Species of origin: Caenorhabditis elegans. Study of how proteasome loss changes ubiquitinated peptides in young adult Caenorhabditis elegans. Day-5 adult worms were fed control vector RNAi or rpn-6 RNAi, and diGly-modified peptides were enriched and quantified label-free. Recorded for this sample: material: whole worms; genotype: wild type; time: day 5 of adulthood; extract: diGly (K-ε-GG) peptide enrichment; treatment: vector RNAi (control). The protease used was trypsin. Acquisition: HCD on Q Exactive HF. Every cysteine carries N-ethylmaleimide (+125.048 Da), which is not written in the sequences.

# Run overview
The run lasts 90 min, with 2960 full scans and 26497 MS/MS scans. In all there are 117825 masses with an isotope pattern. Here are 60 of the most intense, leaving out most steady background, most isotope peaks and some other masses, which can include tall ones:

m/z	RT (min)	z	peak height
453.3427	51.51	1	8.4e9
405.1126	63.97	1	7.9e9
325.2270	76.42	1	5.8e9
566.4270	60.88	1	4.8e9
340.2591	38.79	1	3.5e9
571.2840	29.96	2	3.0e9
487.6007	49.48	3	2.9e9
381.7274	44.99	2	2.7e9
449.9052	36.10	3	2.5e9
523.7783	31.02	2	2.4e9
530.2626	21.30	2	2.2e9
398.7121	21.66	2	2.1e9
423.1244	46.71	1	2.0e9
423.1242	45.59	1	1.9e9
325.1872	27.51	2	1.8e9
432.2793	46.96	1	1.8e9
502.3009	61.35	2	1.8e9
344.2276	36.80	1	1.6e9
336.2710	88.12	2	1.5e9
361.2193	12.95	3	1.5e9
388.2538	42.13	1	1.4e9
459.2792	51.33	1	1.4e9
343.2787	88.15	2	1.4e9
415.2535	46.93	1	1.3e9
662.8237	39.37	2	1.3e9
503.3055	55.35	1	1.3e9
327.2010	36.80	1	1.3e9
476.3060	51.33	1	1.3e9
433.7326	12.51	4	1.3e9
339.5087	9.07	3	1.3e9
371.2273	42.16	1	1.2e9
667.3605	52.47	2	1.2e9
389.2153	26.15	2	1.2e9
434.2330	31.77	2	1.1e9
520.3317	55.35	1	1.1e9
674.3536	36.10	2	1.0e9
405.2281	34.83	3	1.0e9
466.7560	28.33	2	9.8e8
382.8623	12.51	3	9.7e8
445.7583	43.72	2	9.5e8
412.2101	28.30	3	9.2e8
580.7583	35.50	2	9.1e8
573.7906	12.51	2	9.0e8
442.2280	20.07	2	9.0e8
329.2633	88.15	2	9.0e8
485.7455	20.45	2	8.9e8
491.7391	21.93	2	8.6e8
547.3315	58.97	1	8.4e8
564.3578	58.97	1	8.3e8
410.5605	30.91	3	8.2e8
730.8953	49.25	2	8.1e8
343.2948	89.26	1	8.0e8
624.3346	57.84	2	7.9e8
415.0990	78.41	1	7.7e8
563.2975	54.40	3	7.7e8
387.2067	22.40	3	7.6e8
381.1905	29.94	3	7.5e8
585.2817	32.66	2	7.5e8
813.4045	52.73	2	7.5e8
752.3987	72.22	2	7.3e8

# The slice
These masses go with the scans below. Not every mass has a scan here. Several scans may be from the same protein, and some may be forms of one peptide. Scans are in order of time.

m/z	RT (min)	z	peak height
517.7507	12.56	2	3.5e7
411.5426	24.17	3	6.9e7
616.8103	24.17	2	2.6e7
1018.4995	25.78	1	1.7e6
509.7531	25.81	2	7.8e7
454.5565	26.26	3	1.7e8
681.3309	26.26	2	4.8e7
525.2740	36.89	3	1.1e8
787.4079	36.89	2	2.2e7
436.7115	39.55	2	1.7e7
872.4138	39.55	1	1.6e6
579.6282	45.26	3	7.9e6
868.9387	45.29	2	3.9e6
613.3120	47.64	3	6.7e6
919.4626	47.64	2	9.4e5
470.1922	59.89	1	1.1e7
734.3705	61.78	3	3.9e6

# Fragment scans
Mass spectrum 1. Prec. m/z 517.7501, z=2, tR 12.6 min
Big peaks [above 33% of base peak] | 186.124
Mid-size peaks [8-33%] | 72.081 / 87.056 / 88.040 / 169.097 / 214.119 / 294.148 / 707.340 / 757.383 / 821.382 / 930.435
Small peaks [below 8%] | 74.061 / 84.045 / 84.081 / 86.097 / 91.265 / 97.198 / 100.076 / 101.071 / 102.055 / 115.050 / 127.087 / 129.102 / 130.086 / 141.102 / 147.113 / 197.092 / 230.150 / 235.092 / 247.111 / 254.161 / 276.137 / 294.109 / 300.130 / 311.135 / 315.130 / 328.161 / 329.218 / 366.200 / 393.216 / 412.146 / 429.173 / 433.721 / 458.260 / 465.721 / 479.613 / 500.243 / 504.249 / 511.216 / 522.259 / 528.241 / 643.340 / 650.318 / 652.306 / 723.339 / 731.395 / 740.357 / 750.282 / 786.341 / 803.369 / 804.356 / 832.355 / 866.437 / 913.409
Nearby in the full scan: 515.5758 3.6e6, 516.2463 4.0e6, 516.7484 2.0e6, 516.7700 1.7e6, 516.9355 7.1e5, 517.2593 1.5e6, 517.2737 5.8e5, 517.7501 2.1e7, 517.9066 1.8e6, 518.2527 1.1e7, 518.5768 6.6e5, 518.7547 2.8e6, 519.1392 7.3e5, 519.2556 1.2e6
Top candidate: NVNGQEVM(+15.99)K
Reliability: firm
Protein: Vitellogenin-2 (vit-2, P05690) (or a close relative)
What each peak is: 72.081 V immonium, 84.045 E-18 immonium, 84.081 K-17 immonium, 87.056 a1, 101.071 Q immonium, 102.055 E immonium, 129.102 y1-18, 130.086 y1-17, 147.113 y1, 186.124 a2, 197.092 b2-17, 214.119 b2, 230.150 y2-64, 247.111 int. VM(+15.99), 276.137 y2-18, 294.148 y2, 300.130 int. NGQ, 311.135 b3-17, 315.130 int. GQE, 328.161 b3, 329.218 y3-64, 393.216 y3, 429.173 int. NGQE, 458.260 y4-64, 504.249 y4-18, 522.259 y4, 643.340 y6-64, 650.318 y5, 707.340 y6, 723.339 b7-18, 757.383 y7-64, 803.369 y7-18, 804.356 y7-17, 821.382 y7

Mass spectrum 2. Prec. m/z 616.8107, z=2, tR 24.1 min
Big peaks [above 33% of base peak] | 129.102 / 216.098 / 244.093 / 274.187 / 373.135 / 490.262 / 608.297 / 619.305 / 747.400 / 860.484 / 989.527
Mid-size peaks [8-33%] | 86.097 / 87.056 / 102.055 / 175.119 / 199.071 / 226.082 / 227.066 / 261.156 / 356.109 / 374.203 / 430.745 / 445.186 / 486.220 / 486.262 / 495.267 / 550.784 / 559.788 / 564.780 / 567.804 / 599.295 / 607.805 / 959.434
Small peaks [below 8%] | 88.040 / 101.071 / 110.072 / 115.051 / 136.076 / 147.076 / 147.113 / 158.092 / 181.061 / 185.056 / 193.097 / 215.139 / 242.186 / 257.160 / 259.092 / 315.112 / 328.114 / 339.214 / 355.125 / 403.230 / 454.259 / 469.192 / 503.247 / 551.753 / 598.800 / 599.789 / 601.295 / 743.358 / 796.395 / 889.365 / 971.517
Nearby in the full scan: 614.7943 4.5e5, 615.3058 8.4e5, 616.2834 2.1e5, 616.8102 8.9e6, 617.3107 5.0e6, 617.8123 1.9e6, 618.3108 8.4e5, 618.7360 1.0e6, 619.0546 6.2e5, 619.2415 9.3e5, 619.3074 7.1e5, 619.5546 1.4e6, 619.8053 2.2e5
Top candidate: NEELKESEVR
Reliability: firm
Protein: Vitellogenin-2 (vit-2, P05690) (or a close relative)
What each peak is: 86.097 L/I immonium, 87.056 a1, 102.055 E immonium, 158.092 y1-17, 175.119 y1, 216.098 a2, 226.082 b2-18, 227.066 b2-17, 242.186 int. LK, 244.093 b2, 257.160 y2-17, 259.092 int. EE, 274.187 y2, 355.125 b3-18, 356.109 b3-17, 373.135 b3, 374.203 y6(2+), 403.230 y3, 430.745 y7(2+), 469.192 b4-17, 486.220 b4, 486.262 y8-18(2+), 490.262 y4, 495.267 y8(2+), 550.784 y9-18(2+), 559.788 y9(2+), 601.295 y5-18, 607.805 precursor-18(2+), 608.297 precursor-17(2+), 619.305 y5, 743.358 b6, 747.400 y6, 860.484 y7, 959.434 b8, 971.517 y8-18, 989.527 y8

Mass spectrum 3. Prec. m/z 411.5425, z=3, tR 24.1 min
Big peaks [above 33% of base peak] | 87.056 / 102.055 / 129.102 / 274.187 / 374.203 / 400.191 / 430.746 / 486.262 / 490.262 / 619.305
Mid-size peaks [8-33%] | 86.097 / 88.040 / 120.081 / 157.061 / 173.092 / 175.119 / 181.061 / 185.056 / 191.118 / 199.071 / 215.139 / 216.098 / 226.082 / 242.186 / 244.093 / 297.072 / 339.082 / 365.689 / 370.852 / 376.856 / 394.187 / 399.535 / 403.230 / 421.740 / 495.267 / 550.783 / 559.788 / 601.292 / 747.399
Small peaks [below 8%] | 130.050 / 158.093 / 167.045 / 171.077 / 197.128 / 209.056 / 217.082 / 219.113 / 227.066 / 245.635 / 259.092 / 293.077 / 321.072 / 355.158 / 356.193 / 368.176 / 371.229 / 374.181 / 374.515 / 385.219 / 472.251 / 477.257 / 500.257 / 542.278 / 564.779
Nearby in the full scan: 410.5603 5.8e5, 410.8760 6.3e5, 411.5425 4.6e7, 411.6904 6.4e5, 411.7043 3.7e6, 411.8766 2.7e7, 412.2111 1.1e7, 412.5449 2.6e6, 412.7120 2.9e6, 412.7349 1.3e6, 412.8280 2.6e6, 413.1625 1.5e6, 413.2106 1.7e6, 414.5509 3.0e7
The same neutral mass as scan 2, in a different charge state and at about the same time. Shared peaks include scan 2's y3, y4, y5, y6, y6(2+), y7(2+), y8(2+) and y9(2+).
Top candidate: NEELKESEVR
Reliability: firm
Protein: Vitellogenin-2 (vit-2, P05690) (or a close relative)
What each peak is: 86.097 L/I immonium, 87.056 a1, 102.055 E immonium, 158.093 y1-17, 175.119 y1, 199.071 int. ES-18, 216.098 a2, 217.082 int. ES, 226.082 b2-18, 227.066 b2-17, 242.186 int. LK, 244.093 b2, 245.635 y4(2+), 259.092 int. EE, 274.187 y2, 365.689 y6-17(2+), 371.229 int. ELK, 374.203 y6(2+), 385.219 y3-18, 403.230 y3, 421.740 y7-18(2+), 430.746 y7(2+), 472.251 y4-18, 486.262 y8-18(2+), 490.262 y4, 495.267 y8(2+), 550.783 y9-18(2+), 559.788 y9(2+), 601.292 y5-18, 619.305 y5, 747.399 y6

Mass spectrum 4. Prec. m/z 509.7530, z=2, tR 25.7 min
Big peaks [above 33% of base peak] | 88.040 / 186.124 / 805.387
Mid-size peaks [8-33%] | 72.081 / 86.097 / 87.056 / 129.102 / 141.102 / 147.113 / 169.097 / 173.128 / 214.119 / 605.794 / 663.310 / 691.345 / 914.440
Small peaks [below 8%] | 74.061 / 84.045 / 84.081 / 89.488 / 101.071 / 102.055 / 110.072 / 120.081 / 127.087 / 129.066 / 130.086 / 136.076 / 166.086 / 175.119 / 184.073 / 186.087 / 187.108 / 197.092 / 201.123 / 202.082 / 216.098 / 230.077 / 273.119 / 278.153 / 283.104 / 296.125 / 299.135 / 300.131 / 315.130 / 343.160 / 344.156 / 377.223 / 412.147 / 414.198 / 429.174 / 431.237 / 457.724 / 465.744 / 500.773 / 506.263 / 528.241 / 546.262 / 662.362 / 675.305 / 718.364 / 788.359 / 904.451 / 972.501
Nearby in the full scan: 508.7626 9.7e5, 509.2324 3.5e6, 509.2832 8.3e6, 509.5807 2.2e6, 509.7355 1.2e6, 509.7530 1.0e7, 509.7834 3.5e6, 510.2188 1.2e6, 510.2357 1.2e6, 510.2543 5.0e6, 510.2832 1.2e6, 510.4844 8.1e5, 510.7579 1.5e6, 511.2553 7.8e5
Relative to scan 1, the neutral mass is about 15.99 Da lighter. The peaks in common include scan 1's b2 and y1. Shifted by that mass: that scan's y2 to 278.153, y3 to 377.223, y4 to 506.263, y6 to 691.345, y7 to 805.387.
Top candidate: NVNGQEVMK
Reliability: firm
Protein: Vitellogenin-2 (vit-2, P05690) (or a close relative)
What each peak is: 72.081 V immonium, 84.045 E-18 immonium, 84.081 K-17 immonium, 87.056 a1, 101.071 Q immonium, 102.055 E immonium, 129.102 y1-18, 130.086 y1-17, 147.113 y1, 186.087 int. GQ, 186.124 a2, 197.092 b2-17, 214.119 b2, 278.153 y2, 300.131 int. NGQ, 315.130 int. GQE, 377.223 y3, 414.198 int. GQEV, 429.174 int. NGQE, 506.263 y4, 691.345 y6, 788.359 y7-17, 805.387 y7, 904.451 y8

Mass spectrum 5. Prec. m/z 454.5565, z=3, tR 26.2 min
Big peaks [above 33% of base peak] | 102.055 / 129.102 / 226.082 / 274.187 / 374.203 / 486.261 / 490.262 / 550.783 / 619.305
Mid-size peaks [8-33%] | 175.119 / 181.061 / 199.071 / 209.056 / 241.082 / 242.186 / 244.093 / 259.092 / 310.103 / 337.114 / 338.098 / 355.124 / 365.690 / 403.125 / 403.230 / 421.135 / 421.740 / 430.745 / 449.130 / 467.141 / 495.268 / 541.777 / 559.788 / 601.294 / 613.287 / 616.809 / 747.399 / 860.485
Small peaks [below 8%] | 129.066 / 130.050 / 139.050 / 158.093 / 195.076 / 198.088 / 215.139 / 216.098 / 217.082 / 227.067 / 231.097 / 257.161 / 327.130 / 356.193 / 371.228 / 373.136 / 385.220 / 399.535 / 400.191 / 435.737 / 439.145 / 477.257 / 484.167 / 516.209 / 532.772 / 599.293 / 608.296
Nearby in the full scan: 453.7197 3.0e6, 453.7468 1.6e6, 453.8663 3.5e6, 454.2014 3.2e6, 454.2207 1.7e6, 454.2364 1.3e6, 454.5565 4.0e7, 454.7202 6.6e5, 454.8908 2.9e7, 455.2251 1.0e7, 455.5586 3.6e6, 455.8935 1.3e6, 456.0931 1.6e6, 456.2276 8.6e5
Relative to scan 2, this peptide measures about 129.04 Da heavier. Recurring here: that scan's y4, y5, y6, y6(2+), y7, y7(2+), y8(2+) and y9(2+). Shifted by that mass: scan 2's b2 to 373.136 (b3 here).
Top candidate: ENEELKESEVR
Reliability: firm
Protein: Vitellogenin-2 (vit-2, P05690) (or a close relative)
What each peak is: 102.055 a1, 158.093 y1-17, 175.119 y1, 199.071 int. ES-18, 216.098 a2, 217.082 int. ES, 226.082 b2-18, 227.067 b2-17, 231.097 int. EE-28, 241.082 int. EE-18, 242.186 int. LK, 244.093 b2, 257.161 y2-17, 259.092 int. EE, 274.187 y2, 355.124 b3-18, 365.690 y6-17(2+), 371.228 int. ELK, 373.136 b3, 374.203 y6(2+), 385.220 y3-18, 403.230 y3, 421.740 y7-18(2+), 430.745 y7(2+), 484.167 b4-18, 486.261 y8-18(2+), 490.262 y4, 495.268 y8(2+), 550.783 y9-18(2+), 559.788 y9(2+), 601.294 y5-18, 608.296 y10-17(2+), 616.809 y10(2+), 619.305 y5, 747.399 y6, 860.485 y7

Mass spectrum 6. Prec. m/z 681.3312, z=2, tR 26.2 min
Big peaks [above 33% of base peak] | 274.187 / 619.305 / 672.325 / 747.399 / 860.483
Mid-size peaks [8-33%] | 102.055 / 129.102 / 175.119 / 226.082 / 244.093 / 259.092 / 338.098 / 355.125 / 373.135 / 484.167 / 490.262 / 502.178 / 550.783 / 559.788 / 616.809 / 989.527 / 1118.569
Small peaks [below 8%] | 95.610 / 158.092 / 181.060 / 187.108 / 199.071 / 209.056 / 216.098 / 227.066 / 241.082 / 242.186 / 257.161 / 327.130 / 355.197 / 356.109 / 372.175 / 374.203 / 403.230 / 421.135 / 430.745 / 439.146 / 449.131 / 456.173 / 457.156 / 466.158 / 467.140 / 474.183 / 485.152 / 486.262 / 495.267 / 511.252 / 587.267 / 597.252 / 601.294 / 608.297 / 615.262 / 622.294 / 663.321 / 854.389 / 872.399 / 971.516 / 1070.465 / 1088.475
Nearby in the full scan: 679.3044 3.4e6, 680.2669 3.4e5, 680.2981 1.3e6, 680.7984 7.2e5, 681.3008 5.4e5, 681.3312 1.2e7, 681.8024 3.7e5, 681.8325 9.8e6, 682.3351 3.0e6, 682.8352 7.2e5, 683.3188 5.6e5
The same neutral mass as scan 5, at another charge and at about the same time. The peaks in common include that scan's y5, y6, y6(2+), y7, y7(2+), y8(2+), y9(2+) and y10(2+).
Top candidate: ENEELKESEVR
Reliability: firm
Protein: Vitellogenin-2 (vit-2, P05690) (or a close relative)
What each peak is: 102.055 a1, 158.092 y1-17, 175.119 y1, 216.098 a2, 226.082 b2-18, 227.066 b2-17, 241.082 int. EE-18, 242.186 int. LK, 244.093 b2, 257.161 y2-17, 259.092 int. EE, 274.187 y2, 355.125 b3-18, 356.109 b3-17, 372.175 int. EEL, 373.135 b3, 374.203 y6(2+), 403.230 y3, 430.745 y7(2+), 474.183 a4, 484.167 b4-18, 485.152 b4-17, 486.262 y8-18(2+), 490.262 y4, 495.267 y8(2+), 502.178 b4, 550.783 y9-18(2+), 559.788 y9(2+), 587.267 a5, 597.252 b5-18, 601.294 y5-18, 608.297 y10-17(2+), 615.262 b5, 616.809 y10(2+), 619.305 y5, 672.325 precursor-18(2+), 747.399 y6, 854.389 b7-18, 860.483 y7, 872.399 b7, 971.516 y8-18, 989.527 y8, 1070.465 b9-18, 1088.475 b9, 1118.569 y9

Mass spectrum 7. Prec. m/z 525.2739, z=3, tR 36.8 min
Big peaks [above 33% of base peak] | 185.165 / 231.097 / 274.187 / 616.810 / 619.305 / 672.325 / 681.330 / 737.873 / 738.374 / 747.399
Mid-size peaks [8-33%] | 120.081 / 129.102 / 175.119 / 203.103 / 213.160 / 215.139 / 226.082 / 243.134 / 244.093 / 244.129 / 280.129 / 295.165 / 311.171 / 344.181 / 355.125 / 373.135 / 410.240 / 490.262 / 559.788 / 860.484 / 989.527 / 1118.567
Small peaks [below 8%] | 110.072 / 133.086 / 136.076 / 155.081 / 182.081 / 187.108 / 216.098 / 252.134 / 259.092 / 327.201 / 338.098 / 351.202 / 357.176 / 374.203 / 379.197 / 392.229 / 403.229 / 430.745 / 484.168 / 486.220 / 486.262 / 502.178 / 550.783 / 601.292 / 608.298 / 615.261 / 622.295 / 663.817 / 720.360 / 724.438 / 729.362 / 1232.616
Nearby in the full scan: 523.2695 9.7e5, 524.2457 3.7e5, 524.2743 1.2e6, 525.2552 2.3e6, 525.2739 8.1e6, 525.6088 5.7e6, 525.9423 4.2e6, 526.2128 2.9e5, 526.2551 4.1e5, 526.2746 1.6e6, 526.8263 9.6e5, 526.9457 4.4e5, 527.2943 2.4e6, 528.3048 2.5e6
Against scan 6, this peptide measures about 212.15 Da heavier. Recurring here: scan 6's y6, y6(2+), y7, y7(2+), y8, y9, y9(2+) and y10(2+).
Top candidate: VLENEELKESEVR
Reliability: firm
Protein: Vitellogenin-2 (vit-2, P05690)
What each peak is: 175.119 y1, 185.165 a2, 213.160 b2, 215.139 int. LE-28, 216.098 int. EN-28, 226.082 int. EN-18, 231.097 int. EE-28, 243.134 int. LE, 244.093 int. EN, 259.092 int. EE, 274.187 y2, 355.125 int. ENE-18, 357.176 int. LEN, 373.135 int. ENE, 374.203 y6(2+), 403.229 y3, 430.745 y7(2+), 486.220 int. LENE, 486.262 y8-18(2+), 490.262 y4, 502.178 int. ENEE, 550.783 y9-18(2+), 559.788 y9(2+), 601.292 y5-18, 608.298 y10-17(2+), 616.810 y10(2+), 619.305 y5, 672.325 y11-18(2+), 681.330 y11(2+), 729.362 y12-17(2+), 737.873 y12(2+), 738.374 y12(2+) 13C, 747.399 y6, 860.484 y7, 989.527 y8, 1118.567 y9, 1232.616 y10

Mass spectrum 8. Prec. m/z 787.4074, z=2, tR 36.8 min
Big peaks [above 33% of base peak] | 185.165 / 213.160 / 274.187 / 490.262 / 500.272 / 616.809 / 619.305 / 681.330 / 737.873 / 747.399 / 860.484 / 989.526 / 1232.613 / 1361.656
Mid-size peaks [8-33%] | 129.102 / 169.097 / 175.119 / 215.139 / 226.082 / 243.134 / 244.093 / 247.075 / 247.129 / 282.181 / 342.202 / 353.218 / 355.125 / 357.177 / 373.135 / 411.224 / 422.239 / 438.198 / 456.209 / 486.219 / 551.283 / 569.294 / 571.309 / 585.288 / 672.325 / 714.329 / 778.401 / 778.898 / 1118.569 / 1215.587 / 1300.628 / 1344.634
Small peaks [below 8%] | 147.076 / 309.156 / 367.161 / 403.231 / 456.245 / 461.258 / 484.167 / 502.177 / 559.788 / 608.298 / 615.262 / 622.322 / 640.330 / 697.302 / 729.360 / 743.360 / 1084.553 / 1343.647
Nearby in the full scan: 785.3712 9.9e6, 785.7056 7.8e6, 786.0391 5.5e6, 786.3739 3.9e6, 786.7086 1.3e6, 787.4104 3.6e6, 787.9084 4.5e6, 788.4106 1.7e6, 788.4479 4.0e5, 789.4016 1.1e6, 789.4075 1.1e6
The same neutral mass as scan 7, in a different charge state and at about the same time. The peaks in common include that scan's y7, y8, y9, y9(2+), y10, y10(2+), y11(2+) and y12(2+).
Top candidate: VLENEELKESEVR
Reliability: firm
Protein: Vitellogenin-2 (vit-2, P05690)
What each peak is: 175.119 y1, 185.165 a2, 213.160 b2, 215.139 int. LE-28, 226.082 int. EN-18, 243.134 int. LE, 244.093 int. EN, 274.187 y2, 342.202 b3, 355.125 int. ENE-18, 357.177 int. LEN, 373.135 int. ENE, 403.231 y3, 456.245 b4, 486.219 int. LENE, 490.262 y4, 500.272 int. EELK, 502.177 int. ENEE, 559.788 y9(2+), 585.288 b5, 608.298 y10-17(2+), 616.809 y10(2+), 619.305 y5, 672.325 y11-18(2+), 681.330 y11(2+), 697.302 b6-17, 714.329 b6, 729.360 y12-17(2+), 737.873 y12(2+), 747.399 y6, 778.401 precursor-18(2+), 778.898 precursor-17(2+), 860.484 y7, 989.526 y8, 1084.553 b9, 1118.569 y9, 1215.587 y10-17, 1232.613 y10, 1300.628 b11, 1343.647 y11-18, 1344.634 y11-17, 1361.656 y11

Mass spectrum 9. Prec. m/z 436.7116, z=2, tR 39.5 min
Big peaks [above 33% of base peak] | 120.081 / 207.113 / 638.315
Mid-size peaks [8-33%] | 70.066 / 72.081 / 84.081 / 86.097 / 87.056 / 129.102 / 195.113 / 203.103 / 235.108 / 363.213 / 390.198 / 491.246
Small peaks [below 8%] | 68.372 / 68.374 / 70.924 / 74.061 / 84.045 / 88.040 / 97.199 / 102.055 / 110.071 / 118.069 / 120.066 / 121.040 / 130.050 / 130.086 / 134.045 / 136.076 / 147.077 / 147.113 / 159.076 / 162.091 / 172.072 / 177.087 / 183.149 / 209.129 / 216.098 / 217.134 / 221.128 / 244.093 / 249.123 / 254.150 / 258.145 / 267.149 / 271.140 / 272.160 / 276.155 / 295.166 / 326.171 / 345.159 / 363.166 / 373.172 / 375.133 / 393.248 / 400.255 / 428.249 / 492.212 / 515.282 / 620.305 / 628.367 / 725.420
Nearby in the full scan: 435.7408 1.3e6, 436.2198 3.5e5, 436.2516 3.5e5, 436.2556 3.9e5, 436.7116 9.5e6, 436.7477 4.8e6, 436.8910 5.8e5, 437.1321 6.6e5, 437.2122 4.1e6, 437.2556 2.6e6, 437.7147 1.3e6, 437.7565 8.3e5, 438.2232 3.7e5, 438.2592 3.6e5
Top candidate: SFFTNEK
Reliability: firm
Protein: Vitellogenin-2 (vit-2, P05690) (or a close relative)
What each peak is: 74.061 T immonium, 84.045 E-18 immonium, 84.081 K-17 immonium, 87.056 N immonium, 102.055 E immonium, 120.081 F immonium, 129.102 y1-18, 130.086 y1-17, 147.113 y1, 207.113 a2, 216.098 int. TN, 221.128 int. FT-28, 235.108 b2, 244.093 int. NE, 249.123 int. FT, 258.145 y2-18, 276.155 y2, 363.166 int. FTN, 373.172 y3-17, 390.198 y3, 491.246 y4, 492.212 int. FTNE, 620.305 y5-18, 638.315 y5

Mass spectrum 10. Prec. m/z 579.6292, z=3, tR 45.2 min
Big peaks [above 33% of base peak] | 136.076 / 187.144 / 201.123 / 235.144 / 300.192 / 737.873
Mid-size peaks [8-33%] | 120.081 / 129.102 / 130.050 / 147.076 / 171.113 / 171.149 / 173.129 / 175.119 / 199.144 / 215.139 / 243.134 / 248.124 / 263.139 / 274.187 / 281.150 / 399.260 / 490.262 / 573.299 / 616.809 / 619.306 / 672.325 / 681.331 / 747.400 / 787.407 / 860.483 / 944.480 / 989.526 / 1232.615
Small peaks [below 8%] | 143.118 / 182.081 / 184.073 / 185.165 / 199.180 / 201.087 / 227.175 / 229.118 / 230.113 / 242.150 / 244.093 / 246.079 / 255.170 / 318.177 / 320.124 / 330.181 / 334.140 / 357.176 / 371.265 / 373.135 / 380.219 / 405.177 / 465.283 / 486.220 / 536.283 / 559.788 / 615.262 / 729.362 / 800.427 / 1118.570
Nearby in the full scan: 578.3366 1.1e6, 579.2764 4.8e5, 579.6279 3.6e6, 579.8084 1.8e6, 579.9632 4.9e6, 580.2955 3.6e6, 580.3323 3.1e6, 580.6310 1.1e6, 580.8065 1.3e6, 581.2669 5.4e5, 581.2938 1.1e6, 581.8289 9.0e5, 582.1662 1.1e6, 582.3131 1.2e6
Against scan 8, this peptide measures about 163.07 Da heavier. The peaks in common include that scan's y4, y6, y7, y8, y10, y10(2+), y11(2+) and y12(2+). Moved by the same mass: that scan's b4 to 619.306 (b5 here).
Top candidate: YVLENEELKESEVR
Reliability: firm
Protein: Vitellogenin-2 (vit-2, P05690)
What each peak is: 136.076 Y immonium, 175.119 y1, 201.123 int. EV-28, 215.139 int. LE-28, 229.118 int. EV, 235.144 a2, 243.134 int. LE, 244.093 int. EN, 263.139 b2, 274.187 y2, 357.176 int. LEN, 373.135 int. ENE, 486.220 int. LENE, 490.262 y4, 559.788 b9(2+), 616.809 y10(2+), 619.306 b5, 672.325 y11-18(2+), 681.331 y11(2+), 729.362 y12-17(2+), 737.873 y12(2+), 747.400 y6, 787.407 y13(2+), 860.483 y7, 989.526 y8, 1118.570 b9, 1232.615 y10

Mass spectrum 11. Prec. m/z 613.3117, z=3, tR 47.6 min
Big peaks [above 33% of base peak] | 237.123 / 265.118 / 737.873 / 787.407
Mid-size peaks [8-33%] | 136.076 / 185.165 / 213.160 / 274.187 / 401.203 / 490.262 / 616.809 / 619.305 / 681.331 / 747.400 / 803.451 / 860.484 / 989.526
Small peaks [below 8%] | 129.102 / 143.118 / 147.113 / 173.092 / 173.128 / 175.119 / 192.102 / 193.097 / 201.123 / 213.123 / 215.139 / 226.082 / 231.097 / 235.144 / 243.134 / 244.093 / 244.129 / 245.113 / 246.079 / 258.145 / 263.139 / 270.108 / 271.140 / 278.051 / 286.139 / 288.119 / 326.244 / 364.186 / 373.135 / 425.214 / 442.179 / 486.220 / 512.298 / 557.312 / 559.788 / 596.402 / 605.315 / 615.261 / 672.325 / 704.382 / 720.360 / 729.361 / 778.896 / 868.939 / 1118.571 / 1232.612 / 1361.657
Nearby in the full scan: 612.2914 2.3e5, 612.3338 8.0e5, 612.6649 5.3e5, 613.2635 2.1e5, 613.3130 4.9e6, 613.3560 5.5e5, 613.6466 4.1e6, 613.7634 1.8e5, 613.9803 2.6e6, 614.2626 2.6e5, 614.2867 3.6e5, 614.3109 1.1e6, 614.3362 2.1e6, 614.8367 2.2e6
Relative to scan 10, this peptide measures about 101.05 Da heavier. Recurring here: that scan's y6, y7, y8, y10, y10(2+), y11(2+), y12(2+) and y13(2+). Moved by the same mass: that scan's b2 to 364.186 (b3 here), b5 to 720.360 (b6 here).
Top candidate: TYVLENEELKESEVR
Reliability: firm
Protein: Vitellogenin-2 (vit-2, P05690)
What each peak is: 136.076 Y immonium, 175.119 y1, 185.165 int. VL-28, 213.160 int. VL, 215.139 int. LE-28, 226.082 int. EN-18, 235.144 int. YV-28, 237.123 a2, 243.134 int. LE, 244.093 int. EN, 258.145 int. KE, 263.139 int. YV, 265.118 b2, 274.187 y2, 364.186 b3, 373.135 int. ENE, 486.220 int. LENE, 490.262 y4, 559.788 y9(2+), 616.809 y10(2+), 619.305 y5, 672.325 y11-18(2+), 681.331 y11(2+), 720.360 b6, 729.361 y12-17(2+), 737.873 y12(2+), 747.400 y6, 778.896 y13-17(2+), 787.407 y13(2+), 860.484 y7, 868.939 y14(2+), 989.526 y8, 1118.571 y9, 1232.612 y10, 1361.657 y11

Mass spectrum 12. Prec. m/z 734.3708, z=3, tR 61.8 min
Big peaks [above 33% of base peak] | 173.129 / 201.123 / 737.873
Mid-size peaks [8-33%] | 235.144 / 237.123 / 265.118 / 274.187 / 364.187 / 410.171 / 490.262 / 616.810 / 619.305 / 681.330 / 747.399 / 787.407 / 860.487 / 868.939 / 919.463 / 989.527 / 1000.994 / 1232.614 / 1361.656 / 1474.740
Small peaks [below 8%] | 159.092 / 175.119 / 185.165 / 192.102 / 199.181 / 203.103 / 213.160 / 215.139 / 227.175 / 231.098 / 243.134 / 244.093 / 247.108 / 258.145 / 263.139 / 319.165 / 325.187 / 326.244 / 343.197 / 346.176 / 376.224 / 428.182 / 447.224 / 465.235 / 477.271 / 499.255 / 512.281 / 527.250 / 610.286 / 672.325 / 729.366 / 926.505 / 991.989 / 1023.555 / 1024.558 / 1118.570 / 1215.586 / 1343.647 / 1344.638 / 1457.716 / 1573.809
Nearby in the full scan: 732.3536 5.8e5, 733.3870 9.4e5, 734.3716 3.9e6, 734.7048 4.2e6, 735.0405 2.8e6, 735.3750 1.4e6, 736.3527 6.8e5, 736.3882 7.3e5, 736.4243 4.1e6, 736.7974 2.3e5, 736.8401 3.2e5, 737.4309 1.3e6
Relative to scan 11, this peptide measures about 363.18 Da heavier. Shared peaks include that scan's y9, y10, y10(2+), y11, y11(2+), y12(2+), y13(2+) and y14(2+).
Top candidate: TVYTYVLENEELKESEVR
Reliability: firm
Protein: Vitellogenin-2 (vit-2, P05690)
What each peak is: 173.129 a2, 175.119 y1, 185.165 int. VL-28, 201.123 b2, 213.160 int. VL, 215.139 int. LE-28, 235.144 int. VY-28, 237.123 y4-17(2+), 243.134 int. LE, 244.093 int. EN, 247.108 int. YT-18, 258.145 int. KE, 263.139 int. VY, 265.118 int. YT, 274.187 y2, 346.176 b3-18, 364.187 b3, 376.224 int. YVL, 410.171 int. YTY-18, 428.182 int. YTY, 447.224 b4-18, 465.235 b4, 477.271 int. TYVL, 490.262 y4, 527.250 int. VYTY, 610.286 b5-18, 616.810 y10(2+), 619.305 y5, 672.325 y11-18(2+), 681.330 y11(2+), 729.366 y12-17(2+), 737.873 y12(2+), 747.399 y6, 787.407 y13(2+), 860.487 y7, 868.939 y14(2+), 919.463 y15(2+), 989.527 y8, 991.989 y16-18(2+), 1000.994 y16(2+), 1118.570 y9, 1215.586 y10-17, 1232.614 y10, 1343.647 y11-18, 1344.638 y11-17, 1361.656 y11, 1457.716 y12-17, 1474.740 y12, 1573.809 y13

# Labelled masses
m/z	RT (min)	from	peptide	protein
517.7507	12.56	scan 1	NVNGQEVM(+15.99)K	vit-2 (or a close relative)
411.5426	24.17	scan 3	NEELKESEVR	vit-2 (or a close relative)
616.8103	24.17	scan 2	NEELKESEVR	vit-2 (or a close relative)
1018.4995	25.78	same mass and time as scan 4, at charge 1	NVNGQEVMK	vit-2 (or a close relative)
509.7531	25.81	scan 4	NVNGQEVMK	vit-2 (or a close relative)
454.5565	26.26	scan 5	ENEELKESEVR	vit-2 (or a close relative)
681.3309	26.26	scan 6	ENEELKESEVR	vit-2 (or a close relative)
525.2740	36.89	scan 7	VLENEELKESEVR	vit-2
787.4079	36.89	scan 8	VLENEELKESEVR	vit-2
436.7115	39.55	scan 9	SFFTNEK	vit-2 (or a close relative)
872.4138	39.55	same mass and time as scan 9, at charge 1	SFFTNEK	vit-2 (or a close relative)
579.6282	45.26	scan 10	YVLENEELKESEVR	vit-2
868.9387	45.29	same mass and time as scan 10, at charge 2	YVLENEELKESEVR	vit-2
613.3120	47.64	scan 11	TYVLENEELKESEVR	vit-2
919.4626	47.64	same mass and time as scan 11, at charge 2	TYVLENEELKESEVR	vit-2
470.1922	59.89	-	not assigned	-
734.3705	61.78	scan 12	TVYTYVLENEELKESEVR	vit-2

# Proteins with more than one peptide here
- Scans 1, 2, 3, 4, 5, 6, 7, 8, 9, 10, 11 and 12: 8 peptides of Vitellogenin-2 (vit-2, P05690). These scans cover residues 173-179, 239-256 and 262-270 of its 1613 residues. 4 of the peptides could also come from a close relative.